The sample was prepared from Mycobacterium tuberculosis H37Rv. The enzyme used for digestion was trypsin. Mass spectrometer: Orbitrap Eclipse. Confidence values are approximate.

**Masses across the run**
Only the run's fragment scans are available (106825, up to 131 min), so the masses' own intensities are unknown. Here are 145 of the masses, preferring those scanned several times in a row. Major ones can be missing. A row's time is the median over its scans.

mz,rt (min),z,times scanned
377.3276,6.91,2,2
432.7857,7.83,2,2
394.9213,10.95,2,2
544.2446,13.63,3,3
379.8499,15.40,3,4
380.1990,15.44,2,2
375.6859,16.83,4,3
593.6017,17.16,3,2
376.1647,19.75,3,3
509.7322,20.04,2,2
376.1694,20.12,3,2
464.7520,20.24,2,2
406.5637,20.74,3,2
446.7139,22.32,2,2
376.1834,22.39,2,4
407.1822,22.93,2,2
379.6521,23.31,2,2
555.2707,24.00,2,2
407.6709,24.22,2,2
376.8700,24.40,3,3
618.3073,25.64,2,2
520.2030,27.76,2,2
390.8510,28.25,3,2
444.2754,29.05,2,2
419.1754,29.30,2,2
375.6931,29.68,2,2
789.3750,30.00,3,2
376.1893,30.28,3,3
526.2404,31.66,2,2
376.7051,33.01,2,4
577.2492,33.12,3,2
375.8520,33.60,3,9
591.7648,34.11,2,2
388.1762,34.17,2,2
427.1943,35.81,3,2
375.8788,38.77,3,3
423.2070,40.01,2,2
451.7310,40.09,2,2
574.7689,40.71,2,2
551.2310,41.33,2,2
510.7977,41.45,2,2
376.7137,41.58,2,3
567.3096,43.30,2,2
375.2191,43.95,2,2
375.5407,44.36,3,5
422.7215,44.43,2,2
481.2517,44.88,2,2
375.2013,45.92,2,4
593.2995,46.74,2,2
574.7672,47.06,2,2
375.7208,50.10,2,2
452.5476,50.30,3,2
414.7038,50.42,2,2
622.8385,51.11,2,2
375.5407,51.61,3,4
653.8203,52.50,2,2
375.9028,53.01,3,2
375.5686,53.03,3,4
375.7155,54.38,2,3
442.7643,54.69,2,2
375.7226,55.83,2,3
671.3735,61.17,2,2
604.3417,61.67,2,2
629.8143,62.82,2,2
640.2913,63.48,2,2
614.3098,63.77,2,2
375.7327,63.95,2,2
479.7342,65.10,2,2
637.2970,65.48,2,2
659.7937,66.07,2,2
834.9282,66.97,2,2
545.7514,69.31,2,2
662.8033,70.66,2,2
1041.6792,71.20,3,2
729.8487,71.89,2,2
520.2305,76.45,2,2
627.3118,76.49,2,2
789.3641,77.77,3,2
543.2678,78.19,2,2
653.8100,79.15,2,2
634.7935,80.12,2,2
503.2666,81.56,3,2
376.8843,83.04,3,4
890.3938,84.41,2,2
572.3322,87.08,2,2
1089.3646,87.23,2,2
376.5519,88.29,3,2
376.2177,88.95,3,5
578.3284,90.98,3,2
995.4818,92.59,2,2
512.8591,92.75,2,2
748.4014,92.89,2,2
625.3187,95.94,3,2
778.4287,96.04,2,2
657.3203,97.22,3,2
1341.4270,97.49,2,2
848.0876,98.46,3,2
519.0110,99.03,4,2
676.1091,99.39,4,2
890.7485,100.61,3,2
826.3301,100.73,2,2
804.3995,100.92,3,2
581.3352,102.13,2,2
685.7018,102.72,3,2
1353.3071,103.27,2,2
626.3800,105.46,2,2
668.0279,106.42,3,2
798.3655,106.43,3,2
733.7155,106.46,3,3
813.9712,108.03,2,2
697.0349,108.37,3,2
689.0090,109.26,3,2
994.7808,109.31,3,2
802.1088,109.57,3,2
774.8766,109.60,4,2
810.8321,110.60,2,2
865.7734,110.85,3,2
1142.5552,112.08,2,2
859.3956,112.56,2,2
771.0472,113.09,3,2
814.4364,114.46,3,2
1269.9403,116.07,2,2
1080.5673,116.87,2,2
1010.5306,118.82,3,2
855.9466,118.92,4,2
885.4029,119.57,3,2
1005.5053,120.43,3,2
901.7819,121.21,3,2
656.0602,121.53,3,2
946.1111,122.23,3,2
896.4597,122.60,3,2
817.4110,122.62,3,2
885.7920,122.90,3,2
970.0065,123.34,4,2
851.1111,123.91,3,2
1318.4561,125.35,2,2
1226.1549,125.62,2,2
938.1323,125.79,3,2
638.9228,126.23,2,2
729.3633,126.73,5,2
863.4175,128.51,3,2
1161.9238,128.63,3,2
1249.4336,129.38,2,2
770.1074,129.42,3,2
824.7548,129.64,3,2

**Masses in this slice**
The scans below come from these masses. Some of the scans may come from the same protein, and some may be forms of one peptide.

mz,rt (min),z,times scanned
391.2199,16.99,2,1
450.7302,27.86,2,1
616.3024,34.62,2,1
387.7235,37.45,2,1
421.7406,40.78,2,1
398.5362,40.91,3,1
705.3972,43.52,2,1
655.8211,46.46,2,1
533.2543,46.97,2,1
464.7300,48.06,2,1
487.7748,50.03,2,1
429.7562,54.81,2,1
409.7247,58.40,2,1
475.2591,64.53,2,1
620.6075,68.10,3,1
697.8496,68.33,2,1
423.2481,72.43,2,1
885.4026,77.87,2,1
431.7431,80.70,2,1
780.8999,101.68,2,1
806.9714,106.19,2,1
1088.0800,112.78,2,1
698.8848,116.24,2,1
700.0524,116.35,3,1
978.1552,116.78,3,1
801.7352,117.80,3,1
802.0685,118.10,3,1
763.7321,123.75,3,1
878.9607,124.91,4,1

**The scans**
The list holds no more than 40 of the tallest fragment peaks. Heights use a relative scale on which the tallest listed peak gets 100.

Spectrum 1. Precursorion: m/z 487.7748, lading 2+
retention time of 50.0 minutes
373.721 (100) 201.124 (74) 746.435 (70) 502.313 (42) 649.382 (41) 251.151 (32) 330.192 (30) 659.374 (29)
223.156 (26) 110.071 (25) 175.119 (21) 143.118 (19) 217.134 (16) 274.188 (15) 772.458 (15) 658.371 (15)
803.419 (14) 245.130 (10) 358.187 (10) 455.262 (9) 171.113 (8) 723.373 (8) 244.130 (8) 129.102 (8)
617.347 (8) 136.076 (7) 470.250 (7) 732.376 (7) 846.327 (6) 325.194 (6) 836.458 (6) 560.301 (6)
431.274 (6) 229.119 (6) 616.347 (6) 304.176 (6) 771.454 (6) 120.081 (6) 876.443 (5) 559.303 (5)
Potential peptides:
- DLPFAQKR (very high, 99%)
Annotation: 120.081: Imm-F; 175.119: y1; 201.124: a2; 217.134: PF-CO internal; 229.119: b2; 245.130: PF internal; 325.194: y5²⁺; 373.721: y6²⁺; 431.274: y3; 502.313: y4; 649.382: y5; 746.435: y6

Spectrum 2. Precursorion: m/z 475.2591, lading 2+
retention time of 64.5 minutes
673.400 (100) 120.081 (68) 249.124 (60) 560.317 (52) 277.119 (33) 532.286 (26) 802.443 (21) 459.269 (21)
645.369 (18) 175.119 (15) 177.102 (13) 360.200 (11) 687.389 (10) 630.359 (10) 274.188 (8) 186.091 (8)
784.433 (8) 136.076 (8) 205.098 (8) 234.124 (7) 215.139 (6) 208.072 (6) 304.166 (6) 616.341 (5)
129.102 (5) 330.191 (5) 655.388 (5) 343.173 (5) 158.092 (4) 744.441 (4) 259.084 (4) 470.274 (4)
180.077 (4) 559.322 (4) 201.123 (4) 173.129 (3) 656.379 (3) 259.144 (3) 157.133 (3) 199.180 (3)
Potential peptides:
- FELTVNAR (very high, 99%)
Annotation: 120.081: Imm-F; 158.092: y1-NH3; 173.129: TV-CO internal; 175.119: y1; 201.123: TV internal; 215.139: LT internal; 249.124: a2; 277.119: b2; 343.173: y3-NH3; 360.200: y3; 459.269: y4; 560.317: y5; 655.388: y6-H2O; 656.379: y6-NH3; 673.400: y6; 784.433: y7-H2O; 802.443: y7
Apparently also in the isolation window: GFVLGATAGR (2+, m/z 474.77): 205.098: b2; 304.166: b3; 532.286: y6; 645.369: y7; 744.441: y8

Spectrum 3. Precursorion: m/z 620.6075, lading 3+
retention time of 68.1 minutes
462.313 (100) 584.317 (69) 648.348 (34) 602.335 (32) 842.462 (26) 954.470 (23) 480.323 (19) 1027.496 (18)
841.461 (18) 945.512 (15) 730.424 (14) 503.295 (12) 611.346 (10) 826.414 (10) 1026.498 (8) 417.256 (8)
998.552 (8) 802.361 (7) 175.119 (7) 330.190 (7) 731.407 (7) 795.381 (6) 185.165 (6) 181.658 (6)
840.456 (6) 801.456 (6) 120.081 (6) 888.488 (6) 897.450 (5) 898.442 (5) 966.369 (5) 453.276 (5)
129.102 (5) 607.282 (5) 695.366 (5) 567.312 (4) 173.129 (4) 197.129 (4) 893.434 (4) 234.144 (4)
Potential peptides:
- FC(cam)GAEGTENVM(ox)PASAFR (high, 90%)
Annotation: 120.081: Imm-F; 175.119: y1; 648.348: y6; 795.381: y7; 966.369: b9
Apparently also in the isolation window: VSSIENGDIGSAQVNTLR (3+, m/z 620.65): 503.295: y4; 730.424: y6; 801.456: y7; 802.361: b8; 888.488: y8; 945.512: y9

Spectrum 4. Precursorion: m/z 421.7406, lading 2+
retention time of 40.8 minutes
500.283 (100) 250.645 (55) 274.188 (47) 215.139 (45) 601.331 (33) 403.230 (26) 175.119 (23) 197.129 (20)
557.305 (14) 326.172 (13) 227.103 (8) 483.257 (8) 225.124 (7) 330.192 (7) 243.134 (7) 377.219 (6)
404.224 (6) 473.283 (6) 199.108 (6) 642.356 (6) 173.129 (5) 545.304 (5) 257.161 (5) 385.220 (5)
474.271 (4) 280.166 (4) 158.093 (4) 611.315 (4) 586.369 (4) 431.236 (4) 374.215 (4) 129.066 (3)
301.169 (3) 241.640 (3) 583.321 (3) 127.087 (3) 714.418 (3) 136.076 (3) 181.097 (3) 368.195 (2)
Potential peptides:
- TVPAALDR (very high, 99%)
Annotation: 158.093: y1-NH3; 173.129: a2; 175.119: y1; 280.166: b3-H2O; 385.220: y3-H2O; 403.230: y3; 474.271: y4; 545.304: y5; 642.356: y6

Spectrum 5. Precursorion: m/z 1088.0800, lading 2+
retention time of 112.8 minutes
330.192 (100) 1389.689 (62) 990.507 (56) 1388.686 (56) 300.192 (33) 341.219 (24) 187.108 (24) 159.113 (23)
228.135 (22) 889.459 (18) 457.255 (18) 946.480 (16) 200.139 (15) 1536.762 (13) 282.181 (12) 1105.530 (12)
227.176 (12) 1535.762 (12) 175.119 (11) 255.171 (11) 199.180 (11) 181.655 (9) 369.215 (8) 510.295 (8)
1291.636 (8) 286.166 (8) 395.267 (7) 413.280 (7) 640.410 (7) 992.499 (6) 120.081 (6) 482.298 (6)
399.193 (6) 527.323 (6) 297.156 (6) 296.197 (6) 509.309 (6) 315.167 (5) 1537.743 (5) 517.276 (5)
Potential peptides:
- SVLLNIFPSVDTPVC(cam)ATSVR (very high, 99%)
Annotation: 120.081: Imm-F; 159.113: a2; 175.119: y1; 187.108: b2; 199.180: LL-CO internal; 200.139: LN-CO internal; 227.176: LL internal; 228.135: LN internal; 282.181: b3-H2O; 300.192: b3; 341.219: LLN internal; 395.267: b4-H2O; 413.280: b4; 509.309: b5-H2O; 510.295: b5-NH3; 527.323: b5; 640.410: b6; 889.459: y8; 990.507: y9; 1105.530: y10; 1291.636: y12; 1388.686: y13; 1389.689: y13 M+1; 1535.762: y14; 1536.762: y14 M+1

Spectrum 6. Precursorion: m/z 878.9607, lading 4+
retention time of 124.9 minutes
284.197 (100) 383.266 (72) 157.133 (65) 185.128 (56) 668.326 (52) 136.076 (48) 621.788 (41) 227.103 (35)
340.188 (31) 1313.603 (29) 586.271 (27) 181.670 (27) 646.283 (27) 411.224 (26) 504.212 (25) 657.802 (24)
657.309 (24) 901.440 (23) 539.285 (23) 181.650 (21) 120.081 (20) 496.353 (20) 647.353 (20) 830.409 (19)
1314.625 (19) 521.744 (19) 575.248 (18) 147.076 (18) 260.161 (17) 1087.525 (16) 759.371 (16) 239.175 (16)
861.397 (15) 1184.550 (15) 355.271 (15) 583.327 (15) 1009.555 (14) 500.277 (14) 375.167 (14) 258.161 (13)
Potential peptides:
- AIVVIGADGNVAYTELVPEIAQEPNYEAALAALGA (low, 60%)
Annotation: 136.076: Imm-Y; 147.076: y2; 157.133: a2; 185.128: b2; 260.161: y3; 284.197: b3; 340.188: PEI internal; 355.271: a4; 375.167: PNY internal; 383.266: b4; 411.224: PEIA internal; 496.353: b5; 504.212: EPNY internal; 539.285: PEIAQ internal; 575.248: PNYEA internal; 646.283: PNYEAA internal; 668.326: PEIAQE internal

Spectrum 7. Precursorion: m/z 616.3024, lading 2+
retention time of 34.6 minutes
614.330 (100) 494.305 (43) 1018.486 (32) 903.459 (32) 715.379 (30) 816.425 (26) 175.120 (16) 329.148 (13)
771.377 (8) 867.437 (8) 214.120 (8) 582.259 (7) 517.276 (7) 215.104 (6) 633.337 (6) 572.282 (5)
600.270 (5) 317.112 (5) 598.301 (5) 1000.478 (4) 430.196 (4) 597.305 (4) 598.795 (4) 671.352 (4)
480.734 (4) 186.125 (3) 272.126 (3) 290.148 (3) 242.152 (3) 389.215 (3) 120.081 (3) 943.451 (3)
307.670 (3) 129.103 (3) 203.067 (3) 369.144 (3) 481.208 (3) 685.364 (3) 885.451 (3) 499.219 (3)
Potential peptides:
- GGVDSTTPGAVDR (very high, 99%)
Annotation: 175.120: y1; 186.125: a3; 203.067: DS internal; 214.120: b3; 215.104: VD internal; 272.126: GVD internal; 290.148: y2; 307.670: y6²⁺; 329.148: b4; 389.215: y3; 499.219: b6-H2O; 517.276: y5; 597.305: y6-NH3; 600.270: b7-H2O; 614.330: y6; 715.379: y7; 816.425: y8; 885.451: y9-H2O; 903.459: y9; 1000.478: y10-H2O; 1018.486: y10

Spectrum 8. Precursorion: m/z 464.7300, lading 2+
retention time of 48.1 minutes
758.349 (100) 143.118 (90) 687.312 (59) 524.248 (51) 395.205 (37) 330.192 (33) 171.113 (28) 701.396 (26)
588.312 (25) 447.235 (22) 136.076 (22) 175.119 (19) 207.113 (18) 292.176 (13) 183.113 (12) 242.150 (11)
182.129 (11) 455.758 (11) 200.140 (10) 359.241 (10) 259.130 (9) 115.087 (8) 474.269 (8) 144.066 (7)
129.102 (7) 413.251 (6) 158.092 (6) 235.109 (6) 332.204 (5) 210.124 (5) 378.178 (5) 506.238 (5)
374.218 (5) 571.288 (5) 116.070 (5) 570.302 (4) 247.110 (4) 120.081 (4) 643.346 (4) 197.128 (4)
Potential peptides:
- GLAYEGYR (very high, 99%)
Annotation: 136.076: Imm-Y; 143.118: a2; 158.092: y1-NH3; 171.113: b2; 175.119: y1; 207.113: AY-CO internal; 235.109: AY internal; 242.150: b3; 378.178: y3-NH3; 395.205: y3; 506.238: y4-H2O; 524.248: y4; 687.312: y5; 758.349: y6
Apparently also in the isolation window: QVINDALR (2+, m/z 464.76): 359.241: y3; 474.269: y4; 588.312: y5; 701.396: y6

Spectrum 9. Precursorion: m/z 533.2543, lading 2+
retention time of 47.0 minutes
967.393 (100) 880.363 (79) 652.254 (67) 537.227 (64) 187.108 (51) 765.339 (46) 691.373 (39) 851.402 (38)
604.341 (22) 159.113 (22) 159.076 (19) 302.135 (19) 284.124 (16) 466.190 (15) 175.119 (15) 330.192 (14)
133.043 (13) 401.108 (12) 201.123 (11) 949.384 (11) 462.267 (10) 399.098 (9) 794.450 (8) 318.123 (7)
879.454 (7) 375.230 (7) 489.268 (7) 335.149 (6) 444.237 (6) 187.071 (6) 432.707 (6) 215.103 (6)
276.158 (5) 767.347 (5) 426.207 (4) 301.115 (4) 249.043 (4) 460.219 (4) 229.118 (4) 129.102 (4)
Potential peptides:
- DVC(cam)SAASSLR (very high, 99%)
Annotation: 133.043: Imm-C(cam); 175.119: y1; 187.108: a2; 215.103: b2; 375.230: y3; 426.207: y8²⁺; 462.267: y4; 604.341: y6; 691.373: y7; 851.402: y8
Apparently also in the isolation window: VSDLDAMC(cam)R (2+, m/z 533.74): 302.135: b3; 335.149: y2; 466.190: y3; 537.227: y4; 652.254: y5; 765.339: y6; 880.363: y7; 967.393: y8

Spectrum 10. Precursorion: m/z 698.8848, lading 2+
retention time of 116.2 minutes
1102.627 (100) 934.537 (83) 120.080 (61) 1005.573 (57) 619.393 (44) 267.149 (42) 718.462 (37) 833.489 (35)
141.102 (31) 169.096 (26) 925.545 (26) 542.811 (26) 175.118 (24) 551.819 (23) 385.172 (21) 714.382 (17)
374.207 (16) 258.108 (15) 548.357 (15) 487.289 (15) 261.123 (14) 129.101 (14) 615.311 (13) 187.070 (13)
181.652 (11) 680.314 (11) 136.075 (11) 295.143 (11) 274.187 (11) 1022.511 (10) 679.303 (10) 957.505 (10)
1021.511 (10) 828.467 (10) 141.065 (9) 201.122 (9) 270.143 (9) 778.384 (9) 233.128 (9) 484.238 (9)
Potential peptides:
- FFPATDVAILFR (very high, 99%)
Annotation: 120.080: Imm-F; 141.102: PA-CO internal; 169.096: PA internal; 175.118: y1; 267.149: a2; 270.143: PAT internal; 295.143: b2; 385.172: PATD internal; 484.238: PATDV internal; 542.811: y10-H2O²⁺; 548.357: y4; 551.819: y10²⁺; 619.393: y5; 679.303: b6; 718.462: y6; 778.384: b7; 833.489: y7; 934.537: y8; 1005.573: y9; 1102.627: y10

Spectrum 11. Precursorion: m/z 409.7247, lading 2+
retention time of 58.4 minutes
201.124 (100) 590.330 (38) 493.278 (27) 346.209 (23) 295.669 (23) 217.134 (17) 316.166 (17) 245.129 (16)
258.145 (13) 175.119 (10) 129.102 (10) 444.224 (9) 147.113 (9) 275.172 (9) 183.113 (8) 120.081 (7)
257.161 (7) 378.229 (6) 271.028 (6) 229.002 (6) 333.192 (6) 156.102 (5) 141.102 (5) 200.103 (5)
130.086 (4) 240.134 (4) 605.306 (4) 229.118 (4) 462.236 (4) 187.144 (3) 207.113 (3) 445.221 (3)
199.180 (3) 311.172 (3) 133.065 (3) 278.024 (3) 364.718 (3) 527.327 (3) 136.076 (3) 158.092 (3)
Relative to scan 1, this peptide measures about 156.10 Da lighter. The peaks in common include scan 1's b2. Moved by the same mass, divided by the ion's charge: that scan's y3 to 275.172 (y2 here), y4 to 346.209 (y3 here), y5 to 493.278 (y4 here), y6 to 590.330 (y5 here), y6²⁺ to 295.669 (y5²⁺ here).
Potential peptides:
- DLPFAQK (very high, 98%)
Annotation: 120.081: Imm-F; 129.102: y1-H2O; 130.086: y1-NH3; 147.113: y1; 200.103: AQ internal; 201.124: a2; 217.134: PF-CO internal; 229.118: b2; 245.129: PF internal; 257.161: y2-H2O; 258.145: y2-NH3; 275.172: y2; 295.669: y5²⁺; 316.166: PFA internal; 346.209: y3; 444.224: PFAQ internal; 493.278: y4; 590.330: y5

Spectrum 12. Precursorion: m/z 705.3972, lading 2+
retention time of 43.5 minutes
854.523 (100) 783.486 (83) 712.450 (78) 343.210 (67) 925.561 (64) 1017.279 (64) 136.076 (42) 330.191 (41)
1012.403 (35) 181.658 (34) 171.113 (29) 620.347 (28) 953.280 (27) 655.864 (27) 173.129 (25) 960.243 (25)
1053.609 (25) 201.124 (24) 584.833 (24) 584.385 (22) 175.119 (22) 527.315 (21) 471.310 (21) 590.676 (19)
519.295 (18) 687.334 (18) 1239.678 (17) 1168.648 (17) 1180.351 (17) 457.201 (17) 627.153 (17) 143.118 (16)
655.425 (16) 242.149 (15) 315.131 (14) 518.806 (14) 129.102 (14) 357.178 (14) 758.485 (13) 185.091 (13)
Potential peptides:
- VAADQAAAGALKPAR (very high, 99%)
Annotation: 143.118: a2; 171.113: b2; 175.119: y1; 242.149: b3; 315.131: ADQ internal; 343.210: y3; 357.178: b4; 471.310: y4; 518.806: y11-NH3²⁺; 527.315: y11²⁺; 584.385: y5; 584.833: y12²⁺; 620.347: y13²⁺; 655.425: y6; 655.864: y14²⁺; 712.450: y7; 783.486: y8; 854.523: y9; 925.561: y10; 1053.609: y11; 1168.648: y12; 1239.678: y13

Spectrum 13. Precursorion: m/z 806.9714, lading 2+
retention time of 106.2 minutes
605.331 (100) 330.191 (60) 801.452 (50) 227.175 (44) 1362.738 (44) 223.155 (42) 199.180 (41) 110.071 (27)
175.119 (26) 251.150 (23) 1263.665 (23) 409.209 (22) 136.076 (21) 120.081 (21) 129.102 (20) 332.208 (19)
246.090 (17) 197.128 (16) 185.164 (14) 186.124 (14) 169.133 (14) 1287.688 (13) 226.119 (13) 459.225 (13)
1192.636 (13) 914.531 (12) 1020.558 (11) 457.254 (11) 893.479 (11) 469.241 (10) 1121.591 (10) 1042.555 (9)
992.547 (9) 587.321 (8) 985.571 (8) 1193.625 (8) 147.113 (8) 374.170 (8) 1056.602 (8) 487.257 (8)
Potential peptides:
- LLVSGSAALPVPVFDK (very high, 99%)
Annotation: 120.081: Imm-F; 129.102: y1-H2O; 147.113: y1; 199.180: a2; 227.175: b2; 409.209: y3; 459.225: PVFD internal; 587.321: y5-H2O; 605.331: y5; 801.452: y7; 914.531: y8; 985.571: y9; 1056.602: y10; 1287.688: y13

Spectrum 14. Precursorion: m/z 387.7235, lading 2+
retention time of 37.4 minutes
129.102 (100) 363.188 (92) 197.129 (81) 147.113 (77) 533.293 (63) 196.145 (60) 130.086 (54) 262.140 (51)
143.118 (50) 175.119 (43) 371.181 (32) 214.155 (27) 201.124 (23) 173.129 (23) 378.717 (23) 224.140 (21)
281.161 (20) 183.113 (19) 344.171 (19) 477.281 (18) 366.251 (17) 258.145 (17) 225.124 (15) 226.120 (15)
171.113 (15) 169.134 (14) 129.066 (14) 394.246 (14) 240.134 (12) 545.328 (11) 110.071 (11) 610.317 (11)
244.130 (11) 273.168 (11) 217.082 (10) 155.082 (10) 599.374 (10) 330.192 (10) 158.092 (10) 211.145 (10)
Potential peptides:
- QLGITDK (very high, 99%)
Annotation: 129.102: y1-H2O; 130.086: y1-NH3; 143.118: LG-CO internal; 147.113: y1; 171.113: LG internal; 214.155: a2; 217.082: TD internal; 224.140: b2-H2O; 225.124: b2-NH3; 244.130: y2-H2O; 258.145: y5-H2O²⁺; 262.140: y2; 281.161: b3-H2O; 363.188: y3; 378.717: prec-H2O²⁺; 394.246: b4-H2O; 533.293: y5; 610.317: b6-H2O

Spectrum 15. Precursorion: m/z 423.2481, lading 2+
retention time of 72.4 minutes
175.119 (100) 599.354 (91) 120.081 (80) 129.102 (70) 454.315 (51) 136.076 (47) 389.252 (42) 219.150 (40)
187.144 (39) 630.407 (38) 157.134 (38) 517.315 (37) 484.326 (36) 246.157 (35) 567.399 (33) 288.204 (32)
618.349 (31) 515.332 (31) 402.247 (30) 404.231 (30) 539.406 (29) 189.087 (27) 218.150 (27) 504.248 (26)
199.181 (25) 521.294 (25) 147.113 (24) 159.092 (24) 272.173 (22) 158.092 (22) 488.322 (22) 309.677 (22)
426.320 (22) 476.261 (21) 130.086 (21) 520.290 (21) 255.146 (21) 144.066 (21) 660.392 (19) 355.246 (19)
Potential peptides:
- FVDVLPR (high, 95%)
Annotation: 120.081: Imm-F; 158.092: y1-NH3; 175.119: y1; 219.150: a2; 255.146: y2-NH3; 272.173: y2; 484.326: y4; 599.354: y5

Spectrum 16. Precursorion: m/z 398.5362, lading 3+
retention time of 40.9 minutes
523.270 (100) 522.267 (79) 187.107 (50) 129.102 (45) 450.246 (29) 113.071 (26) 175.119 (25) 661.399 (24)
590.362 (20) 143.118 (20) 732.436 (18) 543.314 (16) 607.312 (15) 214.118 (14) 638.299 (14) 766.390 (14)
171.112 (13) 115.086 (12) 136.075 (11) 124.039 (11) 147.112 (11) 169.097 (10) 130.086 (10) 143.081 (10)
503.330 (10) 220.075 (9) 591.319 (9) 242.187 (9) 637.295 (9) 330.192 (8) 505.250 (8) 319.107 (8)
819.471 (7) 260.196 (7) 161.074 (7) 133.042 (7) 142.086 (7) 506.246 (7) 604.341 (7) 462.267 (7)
Compared with scan 9, this peptide measures about 128.09 Da heavier. Shifted by that mass: scan 9's y3 to 503.330 (y4 here), y4 to 590.362 (y5 here), y6 to 732.436 (y7 here), y7 to 819.471 (y8 here).
Potential peptides:
- DVC(cam)SAASSLRK (very high, 98%)
Annotation: 129.102: y1-H2O; 130.086: y1-NH3; 133.042: Imm-C(cam); 147.112: y1; 187.107: a2; 319.107: C(cam)SA internal; 503.330: y4; 590.362: y5; 661.399: y6; 732.436: y7; 819.471: y8

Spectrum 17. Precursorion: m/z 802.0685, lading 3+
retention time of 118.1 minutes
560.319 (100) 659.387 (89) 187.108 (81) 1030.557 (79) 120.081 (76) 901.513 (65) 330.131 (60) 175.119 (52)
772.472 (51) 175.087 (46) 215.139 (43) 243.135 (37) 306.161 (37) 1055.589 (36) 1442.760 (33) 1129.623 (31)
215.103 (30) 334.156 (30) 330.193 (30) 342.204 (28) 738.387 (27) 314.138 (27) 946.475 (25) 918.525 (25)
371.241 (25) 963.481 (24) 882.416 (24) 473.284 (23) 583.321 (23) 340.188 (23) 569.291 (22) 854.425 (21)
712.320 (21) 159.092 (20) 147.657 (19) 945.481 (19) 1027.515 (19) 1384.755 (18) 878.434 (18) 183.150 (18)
Potential peptides:
- FWAEDADAIDTLHTVLEVTTR picked at isotope +1 (high, 85%)
Annotation: 120.081: Imm-F; 159.092: Imm-W; 175.119: y1; 306.161: a2; 334.156: b2; 342.204: VLE internal; 918.525: y8; 1055.589: y9; 1384.755: y12

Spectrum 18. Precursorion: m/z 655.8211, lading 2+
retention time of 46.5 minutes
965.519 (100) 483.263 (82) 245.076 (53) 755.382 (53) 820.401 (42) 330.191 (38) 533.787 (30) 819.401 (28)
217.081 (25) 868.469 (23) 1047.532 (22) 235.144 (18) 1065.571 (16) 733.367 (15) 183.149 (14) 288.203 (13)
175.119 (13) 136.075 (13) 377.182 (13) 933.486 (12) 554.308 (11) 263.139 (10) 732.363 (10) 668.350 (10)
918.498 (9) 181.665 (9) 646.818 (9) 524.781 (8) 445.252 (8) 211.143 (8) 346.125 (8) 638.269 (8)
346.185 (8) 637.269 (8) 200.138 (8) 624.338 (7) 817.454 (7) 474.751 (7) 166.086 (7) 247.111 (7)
Potential peptides:
- DETPLSNHELR (very high, 99%)
Annotation: 175.119: y1; 183.149: PL-CO internal; 211.143: PL internal; 217.081: a2; 245.076: b2; 288.203: y2; 346.125: b3; 474.751: y8-NH3²⁺; 483.263: y8²⁺; 524.781: y9-H2O²⁺; 533.787: y9²⁺; 554.308: y4; 646.818: prec-H2O²⁺; 668.350: y5; 755.382: y6; 868.469: y7; 965.519: y8
Apparently also in the isolation window: VYNISGTEGAAAR (2+, m/z 654.83): 263.139: b2; 377.182: b3; 445.252: y5; 732.363: y8; 819.401: y9

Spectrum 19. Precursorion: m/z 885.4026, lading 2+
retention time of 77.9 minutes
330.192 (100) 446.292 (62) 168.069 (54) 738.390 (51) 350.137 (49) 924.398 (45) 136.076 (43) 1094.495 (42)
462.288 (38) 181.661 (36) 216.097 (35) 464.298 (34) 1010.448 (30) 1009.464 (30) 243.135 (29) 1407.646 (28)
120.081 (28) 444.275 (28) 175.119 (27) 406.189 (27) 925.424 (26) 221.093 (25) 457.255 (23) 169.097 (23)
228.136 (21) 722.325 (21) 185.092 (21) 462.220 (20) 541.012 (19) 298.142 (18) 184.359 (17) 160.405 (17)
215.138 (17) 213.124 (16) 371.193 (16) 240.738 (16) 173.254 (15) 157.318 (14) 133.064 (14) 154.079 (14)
Potential peptides:
- SQIEAM(ox)GIAAFNDAC(cam)R (high, 90%)
Annotation: 120.081: Imm-F; 175.119: y1; 216.097: b2; 406.189: y3; 924.398: y8; 1094.495: y10

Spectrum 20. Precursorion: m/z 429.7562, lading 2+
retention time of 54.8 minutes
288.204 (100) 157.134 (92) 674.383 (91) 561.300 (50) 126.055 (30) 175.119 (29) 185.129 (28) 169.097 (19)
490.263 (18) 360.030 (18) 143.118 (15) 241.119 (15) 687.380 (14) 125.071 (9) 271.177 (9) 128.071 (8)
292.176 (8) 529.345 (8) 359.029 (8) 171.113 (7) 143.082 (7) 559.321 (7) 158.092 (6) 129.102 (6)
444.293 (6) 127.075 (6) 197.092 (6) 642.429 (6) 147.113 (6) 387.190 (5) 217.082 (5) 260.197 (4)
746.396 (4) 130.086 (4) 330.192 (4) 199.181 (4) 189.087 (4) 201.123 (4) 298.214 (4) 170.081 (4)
Potential peptides:
- AILASDIR (very high, 99%)
Annotation: 157.134: a2; 158.092: y1-NH3; 175.119: y1; 185.129: b2; 271.177: y2-NH3; 288.204: y2; 298.214: b3; 387.190: LASD internal; 490.263: y4; 561.300: y5; 674.383: y6

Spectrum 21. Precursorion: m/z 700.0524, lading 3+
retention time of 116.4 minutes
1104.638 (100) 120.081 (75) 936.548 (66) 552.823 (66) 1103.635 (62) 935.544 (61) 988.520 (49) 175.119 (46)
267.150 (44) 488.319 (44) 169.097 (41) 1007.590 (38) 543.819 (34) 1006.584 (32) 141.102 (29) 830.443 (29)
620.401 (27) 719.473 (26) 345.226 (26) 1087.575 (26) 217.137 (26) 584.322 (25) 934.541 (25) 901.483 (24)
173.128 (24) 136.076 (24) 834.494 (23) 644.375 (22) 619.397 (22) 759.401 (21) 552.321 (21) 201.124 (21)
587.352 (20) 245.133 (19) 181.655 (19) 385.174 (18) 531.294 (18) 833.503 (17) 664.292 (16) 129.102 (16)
Potential peptides:
- MLLASLNPAVVSAADIADAVR picked at isotope +1 (very high, 99%)
Annotation: 175.119: y1; 217.137: a2; 245.133: b2; 345.226: y3; 531.294: y5; 644.375: y6; 759.401: y7; 830.443: y8; 901.483: y9; 988.520: y10; 1087.575: y11

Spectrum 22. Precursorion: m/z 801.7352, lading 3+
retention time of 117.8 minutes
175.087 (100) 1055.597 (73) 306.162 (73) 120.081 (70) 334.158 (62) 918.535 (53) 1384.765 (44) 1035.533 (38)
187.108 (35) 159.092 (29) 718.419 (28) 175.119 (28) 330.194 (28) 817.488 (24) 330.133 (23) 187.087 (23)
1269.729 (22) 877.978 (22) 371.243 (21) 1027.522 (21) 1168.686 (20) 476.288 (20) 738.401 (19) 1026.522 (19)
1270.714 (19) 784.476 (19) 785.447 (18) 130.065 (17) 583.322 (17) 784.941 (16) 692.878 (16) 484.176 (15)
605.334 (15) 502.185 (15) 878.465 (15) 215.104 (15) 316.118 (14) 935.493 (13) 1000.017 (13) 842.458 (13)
Potential peptides:
- FWAEDADAIDTLHTVLEVTTR (very high, 99%)
Annotation: 120.081: Imm-F; 159.092: Imm-W; 175.119: y1; 306.162: a2; 316.118: AED internal; 334.158: b2; 476.288: y4; 605.334: y5; 692.878: y12²⁺; 718.419: y6; 784.941: y14²⁺; 785.447: y14²⁺ M+1; 817.488: y7; 842.458: y15²⁺; 877.978: y16²⁺; 918.535: y8; 935.493: y17²⁺; 1000.017: y18²⁺; 1026.522: y19-H2O²⁺; 1035.533: y19²⁺; 1055.597: y9; 1168.686: y10; 1269.729: y11; 1384.765: y12

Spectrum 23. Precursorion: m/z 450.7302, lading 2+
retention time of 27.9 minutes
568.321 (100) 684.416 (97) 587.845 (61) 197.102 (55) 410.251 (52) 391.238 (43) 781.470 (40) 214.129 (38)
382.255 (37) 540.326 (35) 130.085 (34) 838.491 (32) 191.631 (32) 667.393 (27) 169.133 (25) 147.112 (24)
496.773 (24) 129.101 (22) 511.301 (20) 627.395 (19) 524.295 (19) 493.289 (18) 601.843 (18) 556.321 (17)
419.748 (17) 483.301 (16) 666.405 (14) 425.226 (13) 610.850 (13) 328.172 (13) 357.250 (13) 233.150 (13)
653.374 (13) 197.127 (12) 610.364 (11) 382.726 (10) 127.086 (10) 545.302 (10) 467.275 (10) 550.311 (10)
Potential peptides: unidentified

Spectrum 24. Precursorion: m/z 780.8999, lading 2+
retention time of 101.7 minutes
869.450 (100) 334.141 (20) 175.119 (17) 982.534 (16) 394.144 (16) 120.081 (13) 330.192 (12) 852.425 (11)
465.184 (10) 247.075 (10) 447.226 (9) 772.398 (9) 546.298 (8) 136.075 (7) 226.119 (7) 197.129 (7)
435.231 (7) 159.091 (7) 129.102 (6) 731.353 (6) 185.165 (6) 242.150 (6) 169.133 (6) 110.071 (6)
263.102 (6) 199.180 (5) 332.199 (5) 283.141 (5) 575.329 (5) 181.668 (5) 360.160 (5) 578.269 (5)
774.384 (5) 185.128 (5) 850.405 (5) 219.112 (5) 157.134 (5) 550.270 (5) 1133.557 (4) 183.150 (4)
Potential peptides:
- MDFALLPPEVNSAR picked at isotope +1 (high, 90%)
Annotation: 120.081: Imm-F; 157.134: AL-CO internal; 175.119: y1; 185.128: AL internal; 219.112: FA internal; 247.075: b2; 263.102: DF internal; 332.199: FAL internal; 334.141: DFA internal; 394.144: b3; 435.231: y8²⁺; 447.226: y4; 465.184: b4; 546.298: y5; 550.270: a5; 578.269: b5; 772.398: y7; 852.425: y8-NH3; 869.450: y8; 982.534: y9

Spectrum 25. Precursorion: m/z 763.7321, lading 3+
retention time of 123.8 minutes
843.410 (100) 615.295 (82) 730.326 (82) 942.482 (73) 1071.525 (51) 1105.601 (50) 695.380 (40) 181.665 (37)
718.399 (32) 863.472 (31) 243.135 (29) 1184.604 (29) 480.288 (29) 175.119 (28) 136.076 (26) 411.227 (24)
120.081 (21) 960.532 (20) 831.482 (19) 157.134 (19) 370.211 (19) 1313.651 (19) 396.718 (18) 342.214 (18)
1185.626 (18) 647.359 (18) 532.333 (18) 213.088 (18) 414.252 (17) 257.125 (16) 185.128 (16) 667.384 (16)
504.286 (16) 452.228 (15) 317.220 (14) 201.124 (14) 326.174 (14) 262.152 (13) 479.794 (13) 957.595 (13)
Potential peptides:
- LAGGAPDLPALELEVLDYW(kyn)SR (high, 90%)
Annotation: 136.076: Imm-Y; 157.134: a2; 175.119: y1; 185.128: b2; 213.088: PD internal; 243.135: LE internal; 257.125: AGGA internal; 262.152: y2; 326.174: PDL internal; 342.214: a5; 370.211: b5; 411.227: PALE internal; 452.228: y3; 615.295: y4; 667.384: a8; 695.380: b8; 730.326: y5; 843.410: y6; 863.472: b10; 942.482: y7; 1071.525: y8; 1105.601: b12; 1184.604: y9; 1313.651: y10

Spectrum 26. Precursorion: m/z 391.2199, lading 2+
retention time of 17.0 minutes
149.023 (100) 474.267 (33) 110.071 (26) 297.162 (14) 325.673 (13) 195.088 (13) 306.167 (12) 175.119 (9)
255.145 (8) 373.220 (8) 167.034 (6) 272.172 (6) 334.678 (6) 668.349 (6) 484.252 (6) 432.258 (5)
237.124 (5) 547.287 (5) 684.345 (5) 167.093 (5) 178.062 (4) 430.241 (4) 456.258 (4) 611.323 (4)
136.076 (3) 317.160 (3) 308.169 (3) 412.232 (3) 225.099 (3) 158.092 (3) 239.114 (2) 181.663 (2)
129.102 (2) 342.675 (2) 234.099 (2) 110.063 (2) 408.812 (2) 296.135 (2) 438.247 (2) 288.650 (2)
Potential peptides:
- LGHLADR (high, 95%)
Annotation: 110.071: Imm-H; 158.092: y1-NH3; 175.119: y1; 297.162: y5-H2O²⁺; 306.167: y5²⁺; 308.169: b3; 325.673: y6-H2O²⁺; 334.678: y6²⁺; 456.258: y4-H2O; 474.267: y4; 611.323: y5; 668.349: y6

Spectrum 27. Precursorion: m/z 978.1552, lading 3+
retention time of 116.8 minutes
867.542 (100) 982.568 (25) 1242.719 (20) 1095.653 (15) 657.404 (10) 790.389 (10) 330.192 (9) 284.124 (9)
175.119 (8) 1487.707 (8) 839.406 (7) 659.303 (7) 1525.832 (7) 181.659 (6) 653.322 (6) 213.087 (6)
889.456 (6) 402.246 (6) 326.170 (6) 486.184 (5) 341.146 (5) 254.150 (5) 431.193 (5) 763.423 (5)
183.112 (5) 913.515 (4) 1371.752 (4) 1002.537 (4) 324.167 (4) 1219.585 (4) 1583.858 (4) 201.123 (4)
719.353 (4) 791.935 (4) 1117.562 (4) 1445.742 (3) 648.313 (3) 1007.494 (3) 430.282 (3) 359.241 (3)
Potential peptides:
- SVHLTDWPAPDLLPSDADLVAAMDQVR (very high, 99%)
Annotation: 175.119: y1; 284.124: APD internal; 324.167: b3; 326.170: PDL internal; 402.246: y3; 486.184: PSDAD internal; 648.313: y5; 653.322: b6; 719.353: y6; 790.389: y7; 839.406: b7; 889.456: y8; 1002.537: y9; 1007.494: b9; 1117.562: y10; 1219.585: b11; 1445.742: b13; 1487.707: y14
Apparently also in the isolation window: VTATGPGEFLDPLGGLAALR (2+, m/z 978.04): 201.123: b2; 359.241: y3; 657.404: y7; 867.542: y9; 982.568: y10; 1095.653: y11; 1242.719: y12; 1525.832: y15

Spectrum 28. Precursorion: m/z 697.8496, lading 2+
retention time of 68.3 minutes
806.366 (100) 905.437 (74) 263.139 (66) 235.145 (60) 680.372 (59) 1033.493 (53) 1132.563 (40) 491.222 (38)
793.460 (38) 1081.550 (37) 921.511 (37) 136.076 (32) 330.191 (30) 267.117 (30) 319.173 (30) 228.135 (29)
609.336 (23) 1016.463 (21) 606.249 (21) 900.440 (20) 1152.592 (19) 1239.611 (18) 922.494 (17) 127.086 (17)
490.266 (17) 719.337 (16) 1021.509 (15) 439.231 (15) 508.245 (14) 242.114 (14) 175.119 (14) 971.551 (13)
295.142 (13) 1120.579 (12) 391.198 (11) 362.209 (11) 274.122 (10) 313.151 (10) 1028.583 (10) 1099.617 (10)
Potential peptides:
- VYVQVSLDGDGSR (very high, 99%)
Annotation: 136.076: Imm-Y; 175.119: y1; 228.135: VQ internal; 235.145: a2; 263.139: b2; 319.173: y3; 362.209: b3; 391.198: YVQ internal; 490.266: b4; 491.222: y5; 508.245: y10-H2O²⁺; 606.249: y6; 719.337: y7; 806.366: y8; 905.437: y9; 1016.463: y10-NH3; 1033.493: y10; 1132.563: y11
Apparently also in the isolation window: GPSAC(cam)QIAGITYR (2+, m/z 697.35): 242.114: b3; 313.151: b4; 439.231: y3; 609.336: y5; 680.372: y6; 793.460: y7; 921.511: y8; 1081.550: y9; 1152.592: y10; 1239.611: y11

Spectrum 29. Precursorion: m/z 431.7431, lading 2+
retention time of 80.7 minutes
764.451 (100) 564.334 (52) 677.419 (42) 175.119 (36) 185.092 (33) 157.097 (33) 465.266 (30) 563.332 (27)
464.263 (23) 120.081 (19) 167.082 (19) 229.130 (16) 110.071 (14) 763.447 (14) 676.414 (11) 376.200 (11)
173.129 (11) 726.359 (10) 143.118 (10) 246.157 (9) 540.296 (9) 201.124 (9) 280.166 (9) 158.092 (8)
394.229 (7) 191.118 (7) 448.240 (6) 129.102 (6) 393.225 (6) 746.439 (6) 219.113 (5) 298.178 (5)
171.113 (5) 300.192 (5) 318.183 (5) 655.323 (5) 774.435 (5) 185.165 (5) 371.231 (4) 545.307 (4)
Potential peptides:
- GFLAEVAR (high, 90%)
Annotation: 120.081: Imm-F; 158.092: y1-NH3; 175.119: y1; 229.130: y2-NH3; 246.157: y2; 318.183: b3; 394.229: y7-H2O²⁺; 545.307: y5
Apparently also in the isolation window: HADFFAR (2+, m/z 432.21): 393.225: y3; 540.296: y4; 655.323: y5; 726.359: y6

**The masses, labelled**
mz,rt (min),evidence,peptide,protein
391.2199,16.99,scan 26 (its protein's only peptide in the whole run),LGHLADR,Uncharacterized protein (A0A655FWK0) (rests on one peptide)
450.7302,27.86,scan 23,unassigned,-
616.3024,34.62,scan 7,GGVDSTTPGAVDR,Rv2148c
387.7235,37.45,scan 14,QLGITDK,ileS
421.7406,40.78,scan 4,TVPAALDR,fadD3
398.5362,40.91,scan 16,DVC(cam)SAASSLRK,ileS
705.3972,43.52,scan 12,VAADQAAAGALKPAR,fadD36
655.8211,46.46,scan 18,DETPLSNHELR,ileS
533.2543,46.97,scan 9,DVC(cam)SAASSLR,ileS
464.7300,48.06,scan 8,GLAYEGYR,ileS
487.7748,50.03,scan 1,DLPFAQKR,tpx
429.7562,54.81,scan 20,AILASDIR,hisG
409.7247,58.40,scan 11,DLPFAQK,tpx
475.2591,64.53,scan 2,FELTVNAR,ileS
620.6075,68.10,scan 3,FC(cam)GAEGTENVM(ox)PASAFR,tpx
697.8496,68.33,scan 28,VYVQVSLDGDGSR,Rv2148c
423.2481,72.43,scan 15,FVDVLPR,fadD3
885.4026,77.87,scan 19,SQIEAM(ox)GIAAFNDAC(cam)R,ileS
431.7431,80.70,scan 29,GFLAEVAR,Probable methyltransferase (Q50584)
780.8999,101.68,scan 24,MDFALLPPEVNSAR picked at isotope +1,PPE51
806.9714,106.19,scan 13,LLVSGSAALPVPVFDK,fadD36
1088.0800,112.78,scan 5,SVLLNIFPSVDTPVC(cam)ATSVR,tpx
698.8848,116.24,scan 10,FFPATDVAILFR,Rv2148c
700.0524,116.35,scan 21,MLLASLNPAVVSAADIADAVR picked at isotope +1,fadD36
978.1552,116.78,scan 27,SVHLTDWPAPDLLPSDADLVAAMDQVR,ileS
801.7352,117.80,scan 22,FWAEDADAIDTLHTVLEVTTR,ileS
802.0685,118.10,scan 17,FWAEDADAIDTLHTVLEVTTR picked at isotope +1,ileS
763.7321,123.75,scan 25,LAGGAPDLPALELEVLDYW(kyn)SR,ileS
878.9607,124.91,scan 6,AIVVIGADGNVAYTELVPEIAQEPNYEAALAALGA (uncertain),"tpx, if the peptide is right"

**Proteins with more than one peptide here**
- Scans 1, 3, 5 and 11: 4 peptides of Thiol peroxidase (tpx, P9WG35). These scans cover residues 46-65 and 84-108 of its 165 residues. Scan 6 may belong here too.
- Scans 2, 8, 9, 14, 16, 17, 18, 19, 22, 25 and 27: 10 peptides of Isoleucine--tRNA ligase (ileS, P9WFV3). These scans cover residues 9-29, 104-126, 175-182, 190-200, 750-770, 792-829 and 880-887 of its 1041 residues.
- Scans 4 and 15: 2 peptides of 3-[(3aS,4S,7aS)-7a-methyl-1,5-dioxo-octahydro-1H-inden-4-yl]propanoyl:CoA ligase (fadD3, P96843). These scans cover residues 7-14 and 486-492 of its 507 residues.
- Scans 7, 10 and 28: 3 peptides of Pyridoxal phosphate homeostasis protein (Rv2148c, P9WFQ7). These scans cover residues 48-59 and 149-174 of its 258 residues.
- Scans 12, 13 and 21: 3 peptides of Probable fatty-acid-CoA ligase FadD36 (Fatty-acid-CoA synthetase) (Fatty-acid-CoA synthase) (fadD36, O05295). These scans cover residues 1-21 and 232-262 of its 473 residues.